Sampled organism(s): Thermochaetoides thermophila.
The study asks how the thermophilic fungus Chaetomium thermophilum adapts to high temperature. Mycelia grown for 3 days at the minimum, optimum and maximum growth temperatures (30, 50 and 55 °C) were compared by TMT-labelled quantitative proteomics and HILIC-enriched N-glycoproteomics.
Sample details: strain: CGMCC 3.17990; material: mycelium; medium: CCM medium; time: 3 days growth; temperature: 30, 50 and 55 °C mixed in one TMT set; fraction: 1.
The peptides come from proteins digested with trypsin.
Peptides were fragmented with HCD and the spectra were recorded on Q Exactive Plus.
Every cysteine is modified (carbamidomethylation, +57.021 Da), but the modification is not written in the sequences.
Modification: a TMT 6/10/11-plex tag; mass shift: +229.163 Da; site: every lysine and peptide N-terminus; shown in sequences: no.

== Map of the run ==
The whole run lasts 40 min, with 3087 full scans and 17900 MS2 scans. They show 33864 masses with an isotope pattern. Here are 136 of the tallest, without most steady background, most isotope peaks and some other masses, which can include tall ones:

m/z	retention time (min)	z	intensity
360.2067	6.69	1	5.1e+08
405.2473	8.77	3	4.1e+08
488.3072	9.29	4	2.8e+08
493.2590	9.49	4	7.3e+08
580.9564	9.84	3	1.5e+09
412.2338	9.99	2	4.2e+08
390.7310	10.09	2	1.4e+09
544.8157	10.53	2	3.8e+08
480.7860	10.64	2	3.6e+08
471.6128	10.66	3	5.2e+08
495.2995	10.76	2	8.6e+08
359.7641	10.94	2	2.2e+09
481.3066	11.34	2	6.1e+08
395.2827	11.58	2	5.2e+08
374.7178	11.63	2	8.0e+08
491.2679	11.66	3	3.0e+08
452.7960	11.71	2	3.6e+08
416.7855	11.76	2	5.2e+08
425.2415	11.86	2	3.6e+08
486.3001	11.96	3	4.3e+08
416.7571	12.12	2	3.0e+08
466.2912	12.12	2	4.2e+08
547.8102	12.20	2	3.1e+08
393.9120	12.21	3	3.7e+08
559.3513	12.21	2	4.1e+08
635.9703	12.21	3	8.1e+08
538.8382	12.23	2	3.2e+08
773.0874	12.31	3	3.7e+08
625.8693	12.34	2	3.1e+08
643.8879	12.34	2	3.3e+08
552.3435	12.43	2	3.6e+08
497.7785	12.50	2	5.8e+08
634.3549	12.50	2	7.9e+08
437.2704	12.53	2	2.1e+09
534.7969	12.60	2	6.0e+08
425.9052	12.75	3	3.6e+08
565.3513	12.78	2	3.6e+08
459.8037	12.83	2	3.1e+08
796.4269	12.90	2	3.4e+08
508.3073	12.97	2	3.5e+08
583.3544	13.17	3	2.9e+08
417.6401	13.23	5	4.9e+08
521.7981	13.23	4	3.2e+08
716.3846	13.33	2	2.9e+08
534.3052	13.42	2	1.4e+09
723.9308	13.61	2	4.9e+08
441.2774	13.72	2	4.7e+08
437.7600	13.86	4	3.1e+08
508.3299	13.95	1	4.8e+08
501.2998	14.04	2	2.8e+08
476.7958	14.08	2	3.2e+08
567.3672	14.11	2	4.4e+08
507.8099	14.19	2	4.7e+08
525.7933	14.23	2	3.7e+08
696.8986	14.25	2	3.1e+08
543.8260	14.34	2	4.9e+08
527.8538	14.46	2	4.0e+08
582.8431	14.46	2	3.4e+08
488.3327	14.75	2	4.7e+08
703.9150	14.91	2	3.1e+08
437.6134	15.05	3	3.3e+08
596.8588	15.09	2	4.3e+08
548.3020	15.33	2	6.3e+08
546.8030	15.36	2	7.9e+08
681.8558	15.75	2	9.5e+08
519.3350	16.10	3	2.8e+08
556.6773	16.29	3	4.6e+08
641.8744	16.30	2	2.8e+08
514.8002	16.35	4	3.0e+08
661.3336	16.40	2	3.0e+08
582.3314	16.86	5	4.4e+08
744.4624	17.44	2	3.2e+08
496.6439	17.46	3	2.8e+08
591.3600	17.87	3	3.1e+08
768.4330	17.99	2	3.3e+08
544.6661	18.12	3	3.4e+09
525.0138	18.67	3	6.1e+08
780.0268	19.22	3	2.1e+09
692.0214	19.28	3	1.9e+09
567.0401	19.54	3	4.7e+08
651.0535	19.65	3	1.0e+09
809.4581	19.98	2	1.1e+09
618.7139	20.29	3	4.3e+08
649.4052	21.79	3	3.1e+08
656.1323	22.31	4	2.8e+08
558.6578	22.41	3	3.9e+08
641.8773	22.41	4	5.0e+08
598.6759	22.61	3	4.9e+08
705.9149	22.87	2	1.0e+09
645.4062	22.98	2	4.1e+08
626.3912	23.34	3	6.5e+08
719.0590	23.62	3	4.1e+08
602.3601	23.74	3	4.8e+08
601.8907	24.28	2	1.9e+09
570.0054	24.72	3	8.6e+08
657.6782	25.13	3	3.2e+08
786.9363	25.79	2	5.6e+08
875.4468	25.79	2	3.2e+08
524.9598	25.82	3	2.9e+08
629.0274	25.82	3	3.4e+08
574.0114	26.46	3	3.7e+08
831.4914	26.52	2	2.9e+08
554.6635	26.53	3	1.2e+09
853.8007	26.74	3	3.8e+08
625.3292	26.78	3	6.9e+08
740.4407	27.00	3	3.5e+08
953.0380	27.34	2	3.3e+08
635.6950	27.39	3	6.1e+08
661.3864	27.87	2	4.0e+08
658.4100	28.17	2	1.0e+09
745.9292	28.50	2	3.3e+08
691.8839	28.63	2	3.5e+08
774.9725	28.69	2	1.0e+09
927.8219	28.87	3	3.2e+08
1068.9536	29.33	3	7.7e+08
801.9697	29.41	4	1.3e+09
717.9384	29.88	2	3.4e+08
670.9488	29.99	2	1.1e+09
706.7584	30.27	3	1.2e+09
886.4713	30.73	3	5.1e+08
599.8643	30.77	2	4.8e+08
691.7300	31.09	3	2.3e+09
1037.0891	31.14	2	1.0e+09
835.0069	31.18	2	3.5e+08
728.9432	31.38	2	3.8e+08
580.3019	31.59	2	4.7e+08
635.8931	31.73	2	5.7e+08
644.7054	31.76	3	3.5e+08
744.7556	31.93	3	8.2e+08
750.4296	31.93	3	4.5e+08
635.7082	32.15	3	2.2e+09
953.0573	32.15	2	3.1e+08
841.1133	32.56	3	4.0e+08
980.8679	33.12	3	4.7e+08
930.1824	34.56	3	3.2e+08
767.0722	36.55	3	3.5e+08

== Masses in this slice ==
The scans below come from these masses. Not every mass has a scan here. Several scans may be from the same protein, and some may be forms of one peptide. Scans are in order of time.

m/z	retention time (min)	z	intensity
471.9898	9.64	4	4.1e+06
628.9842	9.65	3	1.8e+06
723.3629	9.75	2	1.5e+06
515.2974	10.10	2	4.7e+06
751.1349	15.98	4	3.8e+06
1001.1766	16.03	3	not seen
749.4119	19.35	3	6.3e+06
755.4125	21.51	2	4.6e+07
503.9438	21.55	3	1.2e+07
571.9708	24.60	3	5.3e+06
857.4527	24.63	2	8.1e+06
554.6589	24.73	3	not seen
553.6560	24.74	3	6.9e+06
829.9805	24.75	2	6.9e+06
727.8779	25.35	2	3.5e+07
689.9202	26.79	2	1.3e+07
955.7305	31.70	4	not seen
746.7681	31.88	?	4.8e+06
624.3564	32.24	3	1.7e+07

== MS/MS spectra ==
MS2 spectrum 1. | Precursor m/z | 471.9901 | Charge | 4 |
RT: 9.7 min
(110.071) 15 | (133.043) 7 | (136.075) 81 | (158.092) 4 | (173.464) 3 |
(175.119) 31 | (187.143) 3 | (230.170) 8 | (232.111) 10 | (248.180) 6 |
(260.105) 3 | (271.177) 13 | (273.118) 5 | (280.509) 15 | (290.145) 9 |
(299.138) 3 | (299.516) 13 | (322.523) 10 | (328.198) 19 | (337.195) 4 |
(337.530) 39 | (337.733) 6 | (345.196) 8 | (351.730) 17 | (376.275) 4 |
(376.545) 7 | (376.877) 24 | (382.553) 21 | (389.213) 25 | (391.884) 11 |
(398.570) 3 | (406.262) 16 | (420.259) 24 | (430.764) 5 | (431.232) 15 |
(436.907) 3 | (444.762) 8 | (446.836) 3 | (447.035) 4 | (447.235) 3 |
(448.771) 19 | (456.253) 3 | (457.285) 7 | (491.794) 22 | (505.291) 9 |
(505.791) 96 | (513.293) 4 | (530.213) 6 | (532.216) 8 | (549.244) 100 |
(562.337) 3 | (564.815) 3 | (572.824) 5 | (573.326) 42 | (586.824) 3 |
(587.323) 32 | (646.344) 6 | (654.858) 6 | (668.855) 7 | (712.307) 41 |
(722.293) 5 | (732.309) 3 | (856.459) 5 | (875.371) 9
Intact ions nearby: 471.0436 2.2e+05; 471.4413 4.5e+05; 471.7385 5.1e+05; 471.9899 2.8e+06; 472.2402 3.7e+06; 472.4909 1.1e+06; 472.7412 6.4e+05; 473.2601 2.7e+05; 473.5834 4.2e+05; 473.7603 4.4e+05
Peptide call: DKHGNYYCVDR
Estimated confidence: 99%
Assigned peaks: [(110.07, "immonium H"), (133.04, "immonium C(cam)"), (136.08, "immonium Y"), (158.09, "y1-NH3"), (175.12, "y1"), (230.17, "whole tag"), (232.11, "CV-CO internal"), (260.11, "CV internal"), (273.12, "y2-NH3"), (280.51, "b3^3+"), (290.15, "y2"), (299.52, "b4^3+"), (337.53, "b5^3+"), (345.20, "b1"), (351.73, "b2^2+"), (389.21, "y3"), (391.88, "b6^3+"), (420.26, "b3^2+"), (448.77, "b4^2+"), (505.79, "b5^2+"), (532.22, "y4-NH3"), (549.24, "y4"), (587.32, "b6^2+"), (668.86, "b7^2+"), (712.31, "y5"), (875.37, "y6")]

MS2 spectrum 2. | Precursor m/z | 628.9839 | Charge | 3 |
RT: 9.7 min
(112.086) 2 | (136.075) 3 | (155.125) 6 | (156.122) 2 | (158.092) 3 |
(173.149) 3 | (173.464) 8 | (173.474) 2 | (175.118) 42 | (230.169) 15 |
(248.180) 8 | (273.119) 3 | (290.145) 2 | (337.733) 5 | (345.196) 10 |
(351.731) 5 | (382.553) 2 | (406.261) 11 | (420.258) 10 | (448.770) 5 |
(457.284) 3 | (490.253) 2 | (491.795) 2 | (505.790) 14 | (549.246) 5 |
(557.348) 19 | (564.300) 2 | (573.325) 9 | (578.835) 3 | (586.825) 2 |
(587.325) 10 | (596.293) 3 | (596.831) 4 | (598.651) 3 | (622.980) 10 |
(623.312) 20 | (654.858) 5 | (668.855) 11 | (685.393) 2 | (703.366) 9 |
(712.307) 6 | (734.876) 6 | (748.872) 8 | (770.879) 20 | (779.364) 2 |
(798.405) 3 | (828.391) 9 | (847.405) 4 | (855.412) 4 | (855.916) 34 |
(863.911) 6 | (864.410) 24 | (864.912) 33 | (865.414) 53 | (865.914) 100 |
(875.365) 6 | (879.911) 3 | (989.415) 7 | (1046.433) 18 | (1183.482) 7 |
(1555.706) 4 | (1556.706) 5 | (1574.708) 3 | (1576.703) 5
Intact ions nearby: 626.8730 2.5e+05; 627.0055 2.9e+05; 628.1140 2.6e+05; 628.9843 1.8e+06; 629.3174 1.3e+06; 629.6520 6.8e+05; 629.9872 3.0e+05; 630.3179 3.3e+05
Same neutral mass as scan 1, in a different charge state and at about the same time. Shared peaks include that scan's b5^2+, b6^2+, b7^2+, y1, y2, y4, y5 and y6.
Peptide call: DKHGNYYCVDR
Estimated confidence: 99%
Assigned peaks: [(112.09, "immonium R-NH3"), (136.08, "immonium Y"), (158.09, "y1-NH3"), (175.12, "y1"), (230.17, "whole tag"), (273.12, "y2-NH3"), (290.15, "y2"), (345.20, "b1"), (351.73, "b2^2+"), (420.26, "b3^2+"), (448.77, "b4^2+"), (505.79, "b5^2+"), (549.25, "y4"), (587.33, "b6^2+"), (622.98, "p-H2O^3+"), (623.31, "p-NH3^3+"), (668.86, "b7^2+"), (712.31, "y5"), (748.87, "b8^2+"), (770.88, "y10^2+"), (798.41, "b9^2+"), (847.41, "b10-NH3^2+"), (855.92, "b10^2+"), (875.37, "y6"), (989.42, "y7"), (1046.43, "y8"), (1183.48, "y9")]

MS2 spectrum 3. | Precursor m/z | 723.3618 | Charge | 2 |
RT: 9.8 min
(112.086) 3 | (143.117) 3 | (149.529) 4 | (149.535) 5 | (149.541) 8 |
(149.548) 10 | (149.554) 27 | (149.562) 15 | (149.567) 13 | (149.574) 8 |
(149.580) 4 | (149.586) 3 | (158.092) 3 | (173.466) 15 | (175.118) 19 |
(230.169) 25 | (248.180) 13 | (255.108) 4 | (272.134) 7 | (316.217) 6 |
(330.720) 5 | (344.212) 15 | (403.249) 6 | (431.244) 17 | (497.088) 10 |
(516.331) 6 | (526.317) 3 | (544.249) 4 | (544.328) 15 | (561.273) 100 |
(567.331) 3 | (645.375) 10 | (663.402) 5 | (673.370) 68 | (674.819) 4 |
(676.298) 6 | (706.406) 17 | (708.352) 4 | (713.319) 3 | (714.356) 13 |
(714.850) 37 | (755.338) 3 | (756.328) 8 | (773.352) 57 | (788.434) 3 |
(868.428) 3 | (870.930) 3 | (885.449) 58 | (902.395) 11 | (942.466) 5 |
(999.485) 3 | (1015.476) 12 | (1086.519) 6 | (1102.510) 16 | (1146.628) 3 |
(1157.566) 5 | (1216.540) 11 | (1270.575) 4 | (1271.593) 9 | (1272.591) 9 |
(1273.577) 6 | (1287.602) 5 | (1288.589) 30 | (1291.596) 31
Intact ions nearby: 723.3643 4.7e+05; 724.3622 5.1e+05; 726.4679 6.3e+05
Peptide call: NSLEPN[Deamidated]GGSANR
Estimated confidence: 99%
Assigned peaks: [(112.09, "immonium R-NH3"), (158.09, "y1-NH3"), (175.12, "y1"), (230.17, "whole tag"), (272.13, "y2-NH3"), (316.22, "a1"), (344.21, "b1"), (403.25, "a2"), (431.24, "b2"), (516.33, "a3"), (526.32, "b3-H2O"), (544.25, "y6-NH3"), (544.33, "b3"), (561.27, "y6"), (645.38, "a4"), (673.37, "b4"), (676.30, "y7"), (714.36, "p-H2O^2+"), (714.85, "p-NH3^2+"), (755.34, "y8-H2O"), (756.33, "y8-NH3"), (773.35, "y8"), (868.43, "b6-NH3"), (885.45, "b6"), (902.40, "y9"), (942.47, "b7"), (999.49, "b8"), (1015.48, "y10"), (1086.52, "b9"), (1102.51, "y11"), (1157.57, "b10"), (1271.59, "b11"), (1272.59, "b11 13C")]

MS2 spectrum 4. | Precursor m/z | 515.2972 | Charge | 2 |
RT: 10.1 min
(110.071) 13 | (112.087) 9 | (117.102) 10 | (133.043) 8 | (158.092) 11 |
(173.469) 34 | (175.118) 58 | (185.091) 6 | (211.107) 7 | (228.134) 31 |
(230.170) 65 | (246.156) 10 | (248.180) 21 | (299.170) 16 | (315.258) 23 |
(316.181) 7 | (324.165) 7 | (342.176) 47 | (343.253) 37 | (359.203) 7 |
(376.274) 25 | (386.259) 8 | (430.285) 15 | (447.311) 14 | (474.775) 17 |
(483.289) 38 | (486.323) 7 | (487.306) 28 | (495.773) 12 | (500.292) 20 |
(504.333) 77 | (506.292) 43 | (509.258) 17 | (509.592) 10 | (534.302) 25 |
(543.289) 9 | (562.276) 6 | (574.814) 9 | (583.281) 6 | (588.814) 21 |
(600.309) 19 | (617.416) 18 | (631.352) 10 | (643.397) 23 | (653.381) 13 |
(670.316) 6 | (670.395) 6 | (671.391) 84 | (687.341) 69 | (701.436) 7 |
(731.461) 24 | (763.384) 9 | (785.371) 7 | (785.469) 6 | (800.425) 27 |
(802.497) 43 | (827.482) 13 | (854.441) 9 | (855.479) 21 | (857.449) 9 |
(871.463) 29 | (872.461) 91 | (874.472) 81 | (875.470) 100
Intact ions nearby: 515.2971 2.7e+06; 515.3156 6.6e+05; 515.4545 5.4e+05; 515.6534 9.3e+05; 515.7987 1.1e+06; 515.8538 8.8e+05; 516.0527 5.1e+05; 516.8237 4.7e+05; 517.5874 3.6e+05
Peptide call: LSGPSPSR
Estimated confidence: 99%
Assigned peaks: [(112.09, "immonium R-NH3"), (158.09, "y1-NH3"), (175.12, "y1"), (230.17, "whole tag"), (315.26, "a1"), (342.18, "y3-NH3"), (343.25, "b1"), (359.20, "y3"), (430.29, "b2"), (487.31, "b3"), (506.29, "p-H2O^2+"), (543.29, "y5"), (583.28, "y6-NH3"), (600.31, "y6"), (643.40, "a5"), (653.38, "b5-H2O"), (670.32, "y7-NH3"), (671.39, "b5"), (687.34, "y7"), (827.48, "a7"), (855.48, "b7")]

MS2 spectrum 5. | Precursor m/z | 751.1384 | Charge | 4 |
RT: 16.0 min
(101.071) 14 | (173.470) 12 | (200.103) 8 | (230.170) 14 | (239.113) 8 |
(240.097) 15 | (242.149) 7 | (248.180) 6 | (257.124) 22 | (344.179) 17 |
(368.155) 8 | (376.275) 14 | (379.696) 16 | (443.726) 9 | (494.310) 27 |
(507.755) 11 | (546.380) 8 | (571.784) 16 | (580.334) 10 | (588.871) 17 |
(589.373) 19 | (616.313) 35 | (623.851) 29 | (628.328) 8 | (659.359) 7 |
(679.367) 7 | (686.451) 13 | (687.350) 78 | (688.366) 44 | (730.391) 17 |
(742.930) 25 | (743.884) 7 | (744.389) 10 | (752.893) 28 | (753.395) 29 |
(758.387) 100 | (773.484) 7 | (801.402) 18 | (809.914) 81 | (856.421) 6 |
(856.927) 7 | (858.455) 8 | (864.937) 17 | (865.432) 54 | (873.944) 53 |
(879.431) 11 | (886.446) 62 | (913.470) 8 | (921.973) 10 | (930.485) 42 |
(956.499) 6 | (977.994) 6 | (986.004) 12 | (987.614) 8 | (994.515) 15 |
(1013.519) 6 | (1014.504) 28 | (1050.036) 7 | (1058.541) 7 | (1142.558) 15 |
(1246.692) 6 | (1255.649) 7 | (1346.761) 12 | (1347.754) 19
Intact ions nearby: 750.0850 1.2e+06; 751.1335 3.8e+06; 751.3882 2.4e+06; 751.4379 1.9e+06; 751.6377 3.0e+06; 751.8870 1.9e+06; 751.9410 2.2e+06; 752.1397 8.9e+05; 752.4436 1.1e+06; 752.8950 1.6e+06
Peptide call: EEQAAQQQLQNEESGDTLSPGKR
Estimated confidence: 99%
Assigned peaks: [(101.07, "immonium Q"), (200.10, "QA internal"), (230.17, "whole tag"), (242.15, "QL internal"), (257.12, "QQ internal"), (494.31, "y7^2+"), (580.33, "y9^2+"), (616.31, "b3"), (623.85, "y10^2+"), (659.36, "a4"), (679.37, "y11-H2O^2+"), (686.45, "y4"), (687.35, "b4"), (688.37, "y11^2+"), (730.39, "a5"), (743.88, "y12-H2O^2+"), (744.39, "y12-H2O^2+ 13C"), (752.89, "y12^2+"), (753.40, "y12^2+ 13C"), (758.39, "b5"), (773.48, "y5"), (801.40, "y13-NH3^2+"), (809.91, "y13^2+"), (858.46, "a6"), (864.94, "y14-H2O^2+"), (865.43, "y14-NH3^2+"), (873.94, "y14^2+"), (886.45, "b6"), (921.97, "y15-NH3^2+"), (930.49, "y15^2+"), (986.00, "y16-NH3^2+"), (987.61, "y7"), (994.52, "y16^2+"), (1014.50, "b7"), (1050.04, "y17-NH3^2+"), (1058.54, "y17^2+"), (1142.56, "b8"), (1246.69, "y10"), (1255.65, "b9")]

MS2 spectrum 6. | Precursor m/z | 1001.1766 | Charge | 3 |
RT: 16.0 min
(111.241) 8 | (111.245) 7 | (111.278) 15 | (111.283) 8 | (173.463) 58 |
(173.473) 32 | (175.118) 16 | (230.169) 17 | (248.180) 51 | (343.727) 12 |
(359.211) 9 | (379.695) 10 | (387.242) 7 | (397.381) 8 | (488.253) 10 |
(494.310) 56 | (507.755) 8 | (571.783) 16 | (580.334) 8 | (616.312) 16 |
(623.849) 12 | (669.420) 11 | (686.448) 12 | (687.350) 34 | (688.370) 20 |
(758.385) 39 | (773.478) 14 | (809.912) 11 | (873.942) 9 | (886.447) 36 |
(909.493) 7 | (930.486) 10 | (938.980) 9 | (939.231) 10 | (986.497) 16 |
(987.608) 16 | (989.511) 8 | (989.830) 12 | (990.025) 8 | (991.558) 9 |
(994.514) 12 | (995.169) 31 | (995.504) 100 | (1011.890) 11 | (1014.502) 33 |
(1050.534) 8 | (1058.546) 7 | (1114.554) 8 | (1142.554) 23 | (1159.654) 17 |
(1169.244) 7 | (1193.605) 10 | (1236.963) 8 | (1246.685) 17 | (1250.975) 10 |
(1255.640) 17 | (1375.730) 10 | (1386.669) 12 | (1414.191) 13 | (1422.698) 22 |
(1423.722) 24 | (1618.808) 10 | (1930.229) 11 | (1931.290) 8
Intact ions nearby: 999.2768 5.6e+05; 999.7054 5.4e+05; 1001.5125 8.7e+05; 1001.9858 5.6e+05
Same neutral mass as scan 5, in a different charge state and at about the same time. Shared peaks include scan 5's y10, y10^2+, y11^2+, y13^2+, y14^2+, y15^2+, y16^2+ and y17^2+.
Peptide call: EEQAAQQQLQNEESGDTLSPGKR
Estimated confidence: 99%
Assigned peaks: [(175.12, "y1"), (230.17, "whole tag"), (343.73, "y4^2+"), (359.21, "b1"), (387.24, "y5^2+"), (488.25, "b2"), (494.31, "y7^2+"), (580.33, "y9^2+"), (616.31, "b3"), (623.85, "y10^2+"), (669.42, "y4-NH3"), (686.45, "y4"), (687.35, "b4"), (688.37, "y11^2+"), (758.39, "b5"), (773.48, "y5"), (809.91, "y13^2+"), (873.94, "y14^2+"), (886.45, "b6"), (930.49, "y15^2+"), (987.61, "y7"), (994.51, "y16^2+"), (995.17, "p-H2O^3+"), (995.50, "p-NH3^3+"), (1014.50, "b7"), (1058.55, "y17^2+"), (1142.55, "b8"), (1159.65, "y9"), (1193.61, "y20^2+"), (1246.69, "y10"), (1255.64, "b9"), (1375.73, "y11"), (1414.19, "b22^2+"), (1618.81, "y13")]

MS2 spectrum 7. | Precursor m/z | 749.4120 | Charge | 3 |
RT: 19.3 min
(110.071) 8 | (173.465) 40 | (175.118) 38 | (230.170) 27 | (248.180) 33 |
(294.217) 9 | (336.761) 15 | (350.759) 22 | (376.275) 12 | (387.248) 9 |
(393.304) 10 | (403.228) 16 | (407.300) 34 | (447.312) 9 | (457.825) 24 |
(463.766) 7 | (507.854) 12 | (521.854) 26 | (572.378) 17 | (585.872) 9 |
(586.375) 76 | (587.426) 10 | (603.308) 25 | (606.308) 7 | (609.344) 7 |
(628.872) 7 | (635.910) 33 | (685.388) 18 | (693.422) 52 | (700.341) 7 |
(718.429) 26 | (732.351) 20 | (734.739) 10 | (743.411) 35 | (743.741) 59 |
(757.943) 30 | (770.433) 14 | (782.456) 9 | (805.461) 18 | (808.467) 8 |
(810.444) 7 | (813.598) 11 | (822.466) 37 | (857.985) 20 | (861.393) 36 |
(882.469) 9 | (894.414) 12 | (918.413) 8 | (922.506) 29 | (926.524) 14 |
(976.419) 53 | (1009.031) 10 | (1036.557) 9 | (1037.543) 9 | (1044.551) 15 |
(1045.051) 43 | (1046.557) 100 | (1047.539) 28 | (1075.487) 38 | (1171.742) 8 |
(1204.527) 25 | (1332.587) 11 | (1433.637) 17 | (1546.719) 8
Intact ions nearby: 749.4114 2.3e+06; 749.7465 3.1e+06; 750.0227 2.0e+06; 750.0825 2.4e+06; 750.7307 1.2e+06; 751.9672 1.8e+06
Peptide call: KILTQEVDEEAEVER
Estimated confidence: 99%
Assigned peaks: [(175.12, "y1"), (230.17, "whole tag"), (294.22, "b1^2+"), (350.76, "b2^2+"), (403.23, "y3"), (407.30, "b3^2+"), (457.83, "b4^2+"), (521.85, "b5^2+"), (586.38, "b6^2+"), (587.43, "b1"), (603.31, "y5"), (635.91, "b7^2+"), (693.42, "b8^2+"), (732.35, "y6"), (743.41, "p-H2O^3+"), (743.74, "p-NH3^3+"), (757.94, "b9^2+"), (813.60, "b3"), (822.47, "b10^2+"), (857.99, "b11^2+"), (861.39, "y7"), (922.51, "b12^2+"), (976.42, "y8"), (1036.56, "b14^2+"), (1075.49, "y9"), (1171.74, "b6"), (1204.53, "y10"), (1332.59, "y11"), (1433.64, "y12"), (1546.72, "y13")]

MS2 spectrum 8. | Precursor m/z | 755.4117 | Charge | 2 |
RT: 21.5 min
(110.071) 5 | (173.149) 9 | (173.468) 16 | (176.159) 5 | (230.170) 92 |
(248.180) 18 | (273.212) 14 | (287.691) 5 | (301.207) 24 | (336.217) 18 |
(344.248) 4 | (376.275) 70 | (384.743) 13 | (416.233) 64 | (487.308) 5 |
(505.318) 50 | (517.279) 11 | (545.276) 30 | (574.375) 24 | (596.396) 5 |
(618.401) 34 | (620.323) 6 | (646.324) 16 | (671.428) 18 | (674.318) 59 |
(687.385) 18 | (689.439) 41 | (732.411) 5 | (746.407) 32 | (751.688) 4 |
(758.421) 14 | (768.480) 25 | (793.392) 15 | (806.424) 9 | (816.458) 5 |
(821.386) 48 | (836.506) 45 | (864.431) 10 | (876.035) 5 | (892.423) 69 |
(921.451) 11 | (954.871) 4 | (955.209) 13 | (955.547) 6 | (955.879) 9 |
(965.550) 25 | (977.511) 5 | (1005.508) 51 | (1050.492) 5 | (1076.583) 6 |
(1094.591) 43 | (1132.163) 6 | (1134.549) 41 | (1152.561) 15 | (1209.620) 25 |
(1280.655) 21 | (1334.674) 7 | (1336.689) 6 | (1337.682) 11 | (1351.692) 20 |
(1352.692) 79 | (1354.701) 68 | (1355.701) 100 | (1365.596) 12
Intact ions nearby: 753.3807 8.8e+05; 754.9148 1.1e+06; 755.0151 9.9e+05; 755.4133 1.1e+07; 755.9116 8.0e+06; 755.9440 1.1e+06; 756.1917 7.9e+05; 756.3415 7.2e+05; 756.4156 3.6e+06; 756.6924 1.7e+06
Peptide call: ADEEFAIEK
Estimated confidence: 99%
Assigned peaks: [(230.17, "whole tag"), (273.21, "a1"), (301.21, "b1"), (336.22, "y4-H2O^2+"), (376.28, "y1"), (416.23, "b2"), (487.31, "y2-H2O"), (505.32, "y2"), (517.28, "a3"), (545.28, "b3"), (618.40, "y3"), (646.32, "a4"), (671.43, "y4-H2O"), (674.32, "b4"), (689.44, "y4"), (746.41, "p-H2O^2+"), (793.39, "a5"), (821.39, "b5"), (836.51, "y5"), (864.43, "a6"), (892.42, "b6"), (965.55, "y6"), (977.51, "a7"), (1005.51, "b7"), (1076.58, "y7-H2O"), (1094.59, "y7"), (1134.55, "b8"), (1209.62, "y8")]

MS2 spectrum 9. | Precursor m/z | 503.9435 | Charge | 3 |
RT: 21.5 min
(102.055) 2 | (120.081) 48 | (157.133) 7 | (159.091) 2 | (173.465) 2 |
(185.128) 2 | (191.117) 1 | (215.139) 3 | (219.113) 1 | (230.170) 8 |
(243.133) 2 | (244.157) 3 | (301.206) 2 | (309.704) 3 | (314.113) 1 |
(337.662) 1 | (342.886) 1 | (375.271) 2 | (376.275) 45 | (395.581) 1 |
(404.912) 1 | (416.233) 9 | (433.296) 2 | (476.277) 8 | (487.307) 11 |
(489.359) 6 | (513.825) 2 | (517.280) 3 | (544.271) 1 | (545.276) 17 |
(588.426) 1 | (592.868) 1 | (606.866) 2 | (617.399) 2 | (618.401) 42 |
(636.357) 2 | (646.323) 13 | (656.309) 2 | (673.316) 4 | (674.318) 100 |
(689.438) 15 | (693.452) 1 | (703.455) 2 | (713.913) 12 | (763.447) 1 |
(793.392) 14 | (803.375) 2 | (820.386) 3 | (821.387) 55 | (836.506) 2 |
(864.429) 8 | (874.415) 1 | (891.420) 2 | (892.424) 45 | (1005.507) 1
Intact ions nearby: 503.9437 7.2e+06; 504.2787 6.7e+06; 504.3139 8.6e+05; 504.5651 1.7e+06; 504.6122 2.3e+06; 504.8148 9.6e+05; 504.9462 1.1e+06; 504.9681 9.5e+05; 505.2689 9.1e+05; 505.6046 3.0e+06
The same neutral mass as scan 8, in a different charge state and at about the same time. Recurring here: that scan's b4, b5, b6, b7, y1, y3, y4 and y5.
Peptide call: ADEEFAIEK
Estimated confidence: 99%
Assigned peaks: [(102.06, "immonium E"), (120.08, "immonium F"), (157.13, "AI-CO internal"), (185.13, "AI internal"), (191.12, "FA-CO internal"), (215.14, "IE-CO internal"), (219.11, "FA internal"), (230.17, "whole tag"), (243.13, "IE internal"), (244.16, "y2-H2O^2+"), (301.21, "b1"), (309.70, "y3^2+"), (376.28, "y1"), (416.23, "b2"), (487.31, "y2-H2O"), (517.28, "a3"), (545.28, "b3"), (618.40, "y3"), (646.32, "a4"), (656.31, "b4-H2O"), (674.32, "b4"), (689.44, "y4"), (793.39, "a5"), (803.38, "b5-H2O"), (821.39, "b5"), (836.51, "y5"), (864.43, "a6"), (874.42, "b6-H2O"), (892.42, "b6"), (1005.51, "b7")]

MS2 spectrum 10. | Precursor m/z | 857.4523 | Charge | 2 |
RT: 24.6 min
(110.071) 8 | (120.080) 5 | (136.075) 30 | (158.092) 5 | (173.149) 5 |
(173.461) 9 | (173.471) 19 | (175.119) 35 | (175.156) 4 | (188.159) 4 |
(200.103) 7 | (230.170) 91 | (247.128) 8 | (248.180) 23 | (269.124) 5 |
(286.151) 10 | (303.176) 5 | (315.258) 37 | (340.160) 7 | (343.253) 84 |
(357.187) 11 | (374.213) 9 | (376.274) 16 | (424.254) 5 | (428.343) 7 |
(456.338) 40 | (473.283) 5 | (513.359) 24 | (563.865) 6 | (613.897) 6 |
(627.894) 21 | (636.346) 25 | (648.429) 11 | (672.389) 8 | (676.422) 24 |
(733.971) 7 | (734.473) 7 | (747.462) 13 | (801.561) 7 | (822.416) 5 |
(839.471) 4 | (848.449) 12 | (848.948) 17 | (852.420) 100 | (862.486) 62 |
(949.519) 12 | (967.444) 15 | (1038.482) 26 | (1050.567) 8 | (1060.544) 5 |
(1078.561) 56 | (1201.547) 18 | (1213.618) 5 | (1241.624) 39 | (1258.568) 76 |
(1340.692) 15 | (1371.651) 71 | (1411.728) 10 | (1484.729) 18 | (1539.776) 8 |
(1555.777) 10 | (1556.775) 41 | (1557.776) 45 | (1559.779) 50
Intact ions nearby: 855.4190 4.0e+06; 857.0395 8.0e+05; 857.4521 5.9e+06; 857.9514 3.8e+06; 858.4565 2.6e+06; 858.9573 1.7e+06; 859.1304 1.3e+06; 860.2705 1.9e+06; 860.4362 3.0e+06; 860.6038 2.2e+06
Peptide call: LLGYADSEYVAQR
Estimated confidence: 99%
Assigned peaks: [(136.08, "immonium Y"), (158.09, "y1-NH3"), (175.12, "y1"), (200.10, "AQ internal"), (230.17, "whole tag"), (286.15, "y2-NH3"), (303.18, "y2"), (315.26, "a1"), (343.25, "b1"), (357.19, "y3-NH3"), (374.21, "y3"), (428.34, "a2"), (456.34, "b2"), (473.28, "y4"), (513.36, "b3"), (636.35, "y5"), (648.43, "a4"), (676.42, "b4"), (747.46, "b5"), (848.45, "p-H2O^2+"), (848.95, "p-NH3^2+"), (852.42, "y7"), (862.49, "b6"), (949.52, "b7"), (967.44, "y8"), (1038.48, "y9"), (1050.57, "a8"), (1060.54, "b8-H2O"), (1078.56, "b8"), (1201.55, "y10"), (1241.62, "b9"), (1258.57, "y11"), (1340.69, "b10"), (1371.65, "y12"), (1411.73, "b11"), (1539.78, "b12")]

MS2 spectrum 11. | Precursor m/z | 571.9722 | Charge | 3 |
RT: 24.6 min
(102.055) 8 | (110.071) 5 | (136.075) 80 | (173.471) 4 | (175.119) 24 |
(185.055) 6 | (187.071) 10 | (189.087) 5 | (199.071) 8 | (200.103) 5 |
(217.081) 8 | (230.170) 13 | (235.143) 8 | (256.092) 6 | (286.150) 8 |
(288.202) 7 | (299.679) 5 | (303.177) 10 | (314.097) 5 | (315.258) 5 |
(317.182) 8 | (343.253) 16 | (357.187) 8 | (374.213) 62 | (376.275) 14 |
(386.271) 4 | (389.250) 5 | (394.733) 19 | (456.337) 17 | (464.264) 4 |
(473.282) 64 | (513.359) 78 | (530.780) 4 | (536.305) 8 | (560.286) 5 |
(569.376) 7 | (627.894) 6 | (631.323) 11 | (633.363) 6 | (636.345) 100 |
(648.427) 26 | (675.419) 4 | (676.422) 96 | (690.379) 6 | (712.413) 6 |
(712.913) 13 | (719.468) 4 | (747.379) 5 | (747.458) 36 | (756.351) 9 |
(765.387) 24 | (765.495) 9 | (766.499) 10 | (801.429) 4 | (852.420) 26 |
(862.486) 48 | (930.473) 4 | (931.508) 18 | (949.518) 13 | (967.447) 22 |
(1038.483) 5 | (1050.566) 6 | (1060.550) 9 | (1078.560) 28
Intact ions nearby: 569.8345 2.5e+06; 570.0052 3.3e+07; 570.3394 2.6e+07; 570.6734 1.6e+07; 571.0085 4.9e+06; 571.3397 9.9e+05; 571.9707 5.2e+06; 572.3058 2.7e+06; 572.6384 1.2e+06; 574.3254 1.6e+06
The same neutral mass as scan 10, at another charge and at about the same time. The peaks in common include that scan's y1, y2, y3, y4, y5, y7, y8 and y9.
Peptide call: LLGYADSEYVAQR
Estimated confidence: 99%
Assigned peaks: [(102.06, "immonium E"), (136.08, "immonium Y"), (175.12, "y1"), (187.07, "AD internal"), (189.09, "SE-CO internal"), (199.07, "SE-H2O internal"), (200.10, "AQ internal"), (217.08, "SE internal"), (230.17, "whole tag"), (286.15, "y2-NH3"), (303.18, "y2"), (315.26, "a1"), (343.25, "b1"), (357.19, "y3-NH3"), (374.21, "y3"), (456.34, "b2"), (473.28, "y4"), (513.36, "b3"), (636.35, "y5"), (648.43, "a4"), (676.42, "b4"), (719.47, "a5"), (747.38, "y6-H2O"), (747.46, "b5"), (765.39, "y6"), (852.42, "y7"), (862.49, "b6"), (931.51, "b7-H2O"), (949.52, "b7"), (967.45, "y8"), (1038.48, "y9"), (1050.57, "a8"), (1060.55, "b8-H2O"), (1078.56, "b8")]

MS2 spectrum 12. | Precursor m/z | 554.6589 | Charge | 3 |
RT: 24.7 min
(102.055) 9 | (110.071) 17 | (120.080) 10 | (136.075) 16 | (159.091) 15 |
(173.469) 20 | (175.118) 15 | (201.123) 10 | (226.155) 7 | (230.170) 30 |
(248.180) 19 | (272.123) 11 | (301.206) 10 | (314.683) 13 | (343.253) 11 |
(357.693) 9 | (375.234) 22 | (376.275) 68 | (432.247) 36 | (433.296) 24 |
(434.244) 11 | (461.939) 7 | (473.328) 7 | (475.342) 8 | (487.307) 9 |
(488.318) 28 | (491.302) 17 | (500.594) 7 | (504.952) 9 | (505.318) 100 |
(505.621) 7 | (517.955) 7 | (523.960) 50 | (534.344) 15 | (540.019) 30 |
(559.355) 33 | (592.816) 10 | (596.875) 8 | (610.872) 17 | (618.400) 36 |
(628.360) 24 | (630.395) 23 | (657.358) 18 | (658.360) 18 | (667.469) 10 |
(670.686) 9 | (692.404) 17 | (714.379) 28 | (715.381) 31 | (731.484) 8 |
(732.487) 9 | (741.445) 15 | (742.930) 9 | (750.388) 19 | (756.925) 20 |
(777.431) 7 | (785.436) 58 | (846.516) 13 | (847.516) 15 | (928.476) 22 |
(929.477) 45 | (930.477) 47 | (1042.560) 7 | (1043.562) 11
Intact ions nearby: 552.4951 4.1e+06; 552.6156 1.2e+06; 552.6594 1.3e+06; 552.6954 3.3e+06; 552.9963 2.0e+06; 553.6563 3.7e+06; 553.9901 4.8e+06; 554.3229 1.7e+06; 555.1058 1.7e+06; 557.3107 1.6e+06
Peptide call: AMPQGVDLIEK with an M+3 precursor
Estimated confidence: 99%
Assigned peaks: [(102.06, "immonium E"), (230.17, "whole tag"), (272.12, "GVD internal"), (301.21, "b1"), (376.28, "y1"), (432.25, "b2"), (487.31, "y2-H2O"), (505.32, "y2"), (618.40, "y3"), (657.36, "b4"), (658.36, "b4 13C"), (714.38, "b5"), (715.38, "b5 13C"), (731.48, "y4"), (732.49, "y4 13C"), (846.52, "y5"), (847.52, "y5 13C"), (928.48, "b7"), (929.48, "b7 13C"), (930.48, "b7 13C2")]

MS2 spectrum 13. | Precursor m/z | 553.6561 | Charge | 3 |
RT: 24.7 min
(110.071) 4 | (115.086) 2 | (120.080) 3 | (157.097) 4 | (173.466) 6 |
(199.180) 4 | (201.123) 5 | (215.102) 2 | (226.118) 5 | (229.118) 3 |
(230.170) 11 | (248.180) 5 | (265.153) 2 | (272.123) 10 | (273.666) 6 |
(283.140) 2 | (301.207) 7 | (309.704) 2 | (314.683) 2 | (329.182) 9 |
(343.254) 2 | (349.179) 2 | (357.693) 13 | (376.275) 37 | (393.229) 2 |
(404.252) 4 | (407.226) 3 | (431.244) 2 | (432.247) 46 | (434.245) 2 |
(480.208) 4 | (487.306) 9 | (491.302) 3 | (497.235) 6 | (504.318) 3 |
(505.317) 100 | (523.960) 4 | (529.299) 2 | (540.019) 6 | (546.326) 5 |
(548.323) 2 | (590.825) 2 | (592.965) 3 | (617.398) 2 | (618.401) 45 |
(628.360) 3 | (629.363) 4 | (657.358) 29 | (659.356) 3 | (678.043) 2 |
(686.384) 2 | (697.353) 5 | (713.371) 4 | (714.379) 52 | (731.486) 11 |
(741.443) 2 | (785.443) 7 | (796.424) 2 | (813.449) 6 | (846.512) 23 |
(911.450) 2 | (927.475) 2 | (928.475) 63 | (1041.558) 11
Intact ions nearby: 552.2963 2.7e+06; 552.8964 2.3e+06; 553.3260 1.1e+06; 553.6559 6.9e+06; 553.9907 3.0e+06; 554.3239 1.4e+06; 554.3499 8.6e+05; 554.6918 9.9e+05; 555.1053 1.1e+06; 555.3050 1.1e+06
Peptide call: AMPQGVDLIEK
Estimated confidence: 99%
Assigned peaks: [(157.10, "GV internal"), (201.12, "DL-CO internal"), (215.10, "VD internal"), (226.12, "PQ internal"), (229.12, "DL internal"), (230.17, "whole tag"), (272.12, "GVD internal"), (283.14, "PQG internal"), (301.21, "b1"), (309.70, "y3^2+"), (376.28, "y1"), (404.25, "a2"), (432.25, "b2"), (487.31, "y2-H2O"), (497.24, "PQGVD internal"), (505.32, "y2"), (529.30, "b3"), (618.40, "y3"), (629.36, "a4"), (657.36, "b4"), (686.38, "a5"), (697.35, "b5-NH3"), (714.38, "b5"), (731.49, "y4"), (796.42, "b6-NH3"), (813.45, "b6"), (846.51, "y5"), (911.45, "b7-NH3"), (928.48, "b7"), (1041.56, "b8")]

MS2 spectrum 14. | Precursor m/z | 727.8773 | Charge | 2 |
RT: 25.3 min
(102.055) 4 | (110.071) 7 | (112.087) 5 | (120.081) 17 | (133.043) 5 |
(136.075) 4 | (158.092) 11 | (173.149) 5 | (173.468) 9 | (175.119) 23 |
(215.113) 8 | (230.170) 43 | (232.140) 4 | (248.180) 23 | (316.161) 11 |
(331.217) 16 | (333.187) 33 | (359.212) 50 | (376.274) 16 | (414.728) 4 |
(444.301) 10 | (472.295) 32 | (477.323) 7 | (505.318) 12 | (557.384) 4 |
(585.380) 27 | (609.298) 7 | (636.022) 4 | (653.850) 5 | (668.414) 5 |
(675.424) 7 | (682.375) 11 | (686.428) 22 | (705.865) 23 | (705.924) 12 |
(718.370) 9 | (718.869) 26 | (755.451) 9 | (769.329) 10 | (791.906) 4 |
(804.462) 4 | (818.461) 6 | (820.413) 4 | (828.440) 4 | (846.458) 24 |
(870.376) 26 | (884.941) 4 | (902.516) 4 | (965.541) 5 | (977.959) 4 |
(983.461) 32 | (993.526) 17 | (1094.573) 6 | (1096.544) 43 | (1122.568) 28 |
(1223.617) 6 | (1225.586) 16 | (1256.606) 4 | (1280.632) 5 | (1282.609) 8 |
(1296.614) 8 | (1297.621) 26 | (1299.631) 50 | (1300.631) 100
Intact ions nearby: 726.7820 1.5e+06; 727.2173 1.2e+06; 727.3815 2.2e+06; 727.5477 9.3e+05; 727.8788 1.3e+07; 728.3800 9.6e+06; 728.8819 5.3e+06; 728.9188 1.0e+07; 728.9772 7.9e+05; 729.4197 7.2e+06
Peptide call: EILTCFETGR
Estimated confidence: 99%
Assigned peaks: [(102.06, "immonium E"), (112.09, "immonium R-NH3"), (120.08, "immonium F"), (133.04, "immonium C(cam)"), (158.09, "y1-NH3"), (175.12, "y1"), (215.11, "y2-NH3"), (230.17, "whole tag"), (232.14, "y2"), (316.16, "y3-NH3"), (331.22, "a1"), (333.19, "y3"), (359.21, "b1"), (444.30, "a2"), (472.30, "b2"), (557.38, "a3"), (585.38, "b3"), (609.30, "y5"), (668.41, "b4-H2O"), (686.43, "b4"), (718.87, "p-H2O^2+"), (769.33, "y6"), (818.46, "a5"), (828.44, "b5-H2O"), (846.46, "b5"), (870.38, "y7"), (983.46, "y8"), (993.53, "b6"), (1094.57, "a7"), (1096.54, "y9"), (1122.57, "b7"), (1223.62, "b8"), (1280.63, "b9")]

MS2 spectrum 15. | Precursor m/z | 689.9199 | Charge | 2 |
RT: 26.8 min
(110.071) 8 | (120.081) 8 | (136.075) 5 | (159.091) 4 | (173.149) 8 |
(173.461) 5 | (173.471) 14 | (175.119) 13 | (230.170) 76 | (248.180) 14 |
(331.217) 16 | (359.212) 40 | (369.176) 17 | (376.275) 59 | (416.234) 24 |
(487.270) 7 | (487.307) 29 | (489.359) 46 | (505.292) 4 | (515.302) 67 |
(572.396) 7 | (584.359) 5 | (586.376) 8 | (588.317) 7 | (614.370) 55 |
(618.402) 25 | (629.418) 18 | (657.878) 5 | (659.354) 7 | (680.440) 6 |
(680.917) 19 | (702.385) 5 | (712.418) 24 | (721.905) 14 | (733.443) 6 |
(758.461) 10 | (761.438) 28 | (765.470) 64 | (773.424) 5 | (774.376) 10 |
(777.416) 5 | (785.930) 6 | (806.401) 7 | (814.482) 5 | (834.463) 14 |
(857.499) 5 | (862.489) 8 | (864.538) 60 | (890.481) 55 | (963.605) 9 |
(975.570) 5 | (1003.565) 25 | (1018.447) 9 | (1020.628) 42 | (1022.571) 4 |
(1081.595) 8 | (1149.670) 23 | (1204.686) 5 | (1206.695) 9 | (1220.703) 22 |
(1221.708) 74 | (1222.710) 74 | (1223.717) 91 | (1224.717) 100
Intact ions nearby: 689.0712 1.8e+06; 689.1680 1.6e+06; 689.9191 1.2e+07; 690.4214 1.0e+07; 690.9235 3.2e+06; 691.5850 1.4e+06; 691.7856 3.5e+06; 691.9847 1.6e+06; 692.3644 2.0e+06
Peptide call: EGVVFELK
Estimated confidence: 99%
Assigned peaks: [(120.08, "immonium F"), (230.17, "whole tag"), (331.22, "a1"), (359.21, "b1"), (376.28, "y1"), (416.23, "b2"), (487.31, "a3"), (489.36, "y2"), (515.30, "b3"), (586.38, "a4"), (614.37, "b4"), (618.40, "y3"), (680.92, "p-H2O^2+"), (733.44, "a5"), (761.44, "b5"), (765.47, "y4"), (862.49, "a6"), (864.54, "y5"), (890.48, "b6"), (963.61, "y6"), (975.57, "a7"), (1003.57, "b7"), (1020.63, "y7")]

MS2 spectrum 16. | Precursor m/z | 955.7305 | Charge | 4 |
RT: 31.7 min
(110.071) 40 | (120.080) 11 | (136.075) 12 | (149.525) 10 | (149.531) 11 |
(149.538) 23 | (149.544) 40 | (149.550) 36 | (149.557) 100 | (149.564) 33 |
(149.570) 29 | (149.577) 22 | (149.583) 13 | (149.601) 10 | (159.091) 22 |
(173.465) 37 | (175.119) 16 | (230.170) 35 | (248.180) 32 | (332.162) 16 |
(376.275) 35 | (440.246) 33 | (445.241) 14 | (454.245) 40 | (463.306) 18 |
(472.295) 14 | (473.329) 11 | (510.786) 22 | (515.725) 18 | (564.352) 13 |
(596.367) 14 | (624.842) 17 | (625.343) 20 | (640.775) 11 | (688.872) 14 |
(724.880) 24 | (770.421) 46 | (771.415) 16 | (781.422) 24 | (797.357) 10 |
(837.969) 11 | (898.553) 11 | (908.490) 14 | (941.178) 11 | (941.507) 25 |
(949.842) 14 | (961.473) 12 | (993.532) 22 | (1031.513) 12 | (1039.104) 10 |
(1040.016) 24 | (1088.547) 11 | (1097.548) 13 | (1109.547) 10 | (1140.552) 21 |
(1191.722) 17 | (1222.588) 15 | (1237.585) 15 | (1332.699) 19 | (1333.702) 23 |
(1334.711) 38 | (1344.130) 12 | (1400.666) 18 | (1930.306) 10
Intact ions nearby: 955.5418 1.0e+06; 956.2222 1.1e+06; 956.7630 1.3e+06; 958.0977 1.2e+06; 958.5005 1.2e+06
Peptide call: unassigned

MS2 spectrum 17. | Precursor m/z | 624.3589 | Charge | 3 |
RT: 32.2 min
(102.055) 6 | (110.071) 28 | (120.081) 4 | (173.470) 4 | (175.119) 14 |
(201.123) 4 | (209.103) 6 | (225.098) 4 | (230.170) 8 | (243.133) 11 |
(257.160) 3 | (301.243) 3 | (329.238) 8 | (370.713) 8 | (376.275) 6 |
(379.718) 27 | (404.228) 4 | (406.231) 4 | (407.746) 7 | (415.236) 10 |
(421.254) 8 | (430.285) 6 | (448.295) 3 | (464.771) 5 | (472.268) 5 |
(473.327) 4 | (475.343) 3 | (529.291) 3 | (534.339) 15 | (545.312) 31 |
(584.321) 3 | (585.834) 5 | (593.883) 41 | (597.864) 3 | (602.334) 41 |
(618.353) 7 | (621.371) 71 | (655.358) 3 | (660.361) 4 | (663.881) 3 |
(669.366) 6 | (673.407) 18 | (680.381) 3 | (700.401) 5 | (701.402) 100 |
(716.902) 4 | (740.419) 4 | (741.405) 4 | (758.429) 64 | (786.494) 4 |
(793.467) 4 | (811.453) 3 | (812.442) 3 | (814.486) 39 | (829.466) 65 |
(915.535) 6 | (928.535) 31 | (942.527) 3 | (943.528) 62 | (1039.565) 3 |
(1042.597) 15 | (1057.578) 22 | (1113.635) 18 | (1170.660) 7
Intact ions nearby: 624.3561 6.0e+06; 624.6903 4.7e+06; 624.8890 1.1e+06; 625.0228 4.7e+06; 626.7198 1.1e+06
Peptide call: VTNGVLEVAHSIFVR with an M+1 precursor
Estimated confidence: 90%
Assigned peaks: [(102.06, "immonium E"), (110.07, "immonium H"), (120.08, "immonium F"), (175.12, "y1"), (201.12, "SI internal"), (209.10, "AH internal"), (225.10, "HS internal"), (230.17, "whole tag"), (243.13, "LE internal"), (257.16, "y2-NH3"), (301.24, "a1"), (329.24, "b1"), (370.71, "y6-H2O^2+"), (379.72, "y6^2+"), (404.23, "y3-NH3"), (406.23, "y7-H2O^2+"), (415.24, "y7^2+"), (421.25, "y3"), (430.29, "b2"), (464.77, "y8^2+"), (529.29, "y9^2+"), (534.34, "y4"), (584.32, "b4-NH3"), (585.83, "y10^2+"), (618.35, "p-NH3^3+"), (621.37, "y5"), (660.36, "b11-NH3^2+"), (663.88, "y12^2+"), (716.90, "b12-NH3^2+"), (740.42, "y6-H2O"), (741.41, "y6-NH3"), (758.43, "y6"), (811.45, "y7-H2O"), (812.44, "y7-NH3"), (829.47, "y7"), (928.54, "y8"), (1039.57, "y9-H2O"), (1057.58, "y9"), (1170.66, "y10")]

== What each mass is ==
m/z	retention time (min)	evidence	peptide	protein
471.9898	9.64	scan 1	DKHGNYYCVDR	Uncharacterized protein (G0SBM5)
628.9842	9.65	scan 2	DKHGNYYCVDR	Uncharacterized protein (G0SBM5)
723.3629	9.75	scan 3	NSLEPN[Deamidated]GGSANR	UBX domain-containing protein (G0SC40)
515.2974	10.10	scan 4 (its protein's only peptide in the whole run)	LSGPSPSR	Uncharacterized protein (G0RYR8) (rests on one peptide)
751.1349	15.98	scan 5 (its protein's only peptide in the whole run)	EEQAAQQQLQNEESGDTLSPGKR	Protein YOP1 (G0S961) (rests on one peptide)
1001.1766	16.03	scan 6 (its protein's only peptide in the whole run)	EEQAAQQQLQNEESGDTLSPGKR	Protein YOP1 (G0S961) (rests on one peptide)
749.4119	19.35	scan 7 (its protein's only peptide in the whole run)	KILTQEVDEEAEVER	ethanolamine kinase (G0S0G1) (rests on one peptide)
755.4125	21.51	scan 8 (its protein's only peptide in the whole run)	ADEEFAIEK	Vacuolar ATP synthase subunit e-like protein (G0S198) (rests on one peptide)
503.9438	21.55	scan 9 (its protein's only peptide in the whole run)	ADEEFAIEK	Vacuolar ATP synthase subunit e-like protein (G0S198) (rests on one peptide)
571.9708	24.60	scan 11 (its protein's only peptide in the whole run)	LLGYADSEYVAQR	Glutamate 5-kinase-like protein (G0S436) (rests on one peptide)
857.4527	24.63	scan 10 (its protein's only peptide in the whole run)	LLGYADSEYVAQR	Glutamate 5-kinase-like protein (G0S436) (rests on one peptide)
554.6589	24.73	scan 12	AMPQGVDLIEK with an M+3 precursor	UBX domain-containing protein (G0SC40)
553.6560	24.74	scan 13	AMPQGVDLIEK	UBX domain-containing protein (G0SC40)
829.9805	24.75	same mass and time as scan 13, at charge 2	AMPQGVDLIEK	UBX domain-containing protein (G0SC40)
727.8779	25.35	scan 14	EILTCFETGR	Uncharacterized protein (G0SBM5)
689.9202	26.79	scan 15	EGVVFELK	UBX domain-containing protein (G0SC40)
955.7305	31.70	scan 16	unknown	-
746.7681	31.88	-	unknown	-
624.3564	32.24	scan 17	VTNGVLEVAHSIFVR with an M+1 precursor	-

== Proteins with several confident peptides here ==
- Scans 1, 2 and 14: 2 peptides of Uncharacterized protein (CTHT_0054110, G0SBM5, Chaetomium thermophilum). These scans cover residues 34-43 and 426-436 of its 555 residues.
- Scans 3, 12, 13 and 15: 3 peptides of UBX domain-containing protein (CTHT_0055830, G0SC40, Chaetomium thermophilum). These scans cover residues 361-372 and 482-500 of its 523 residues.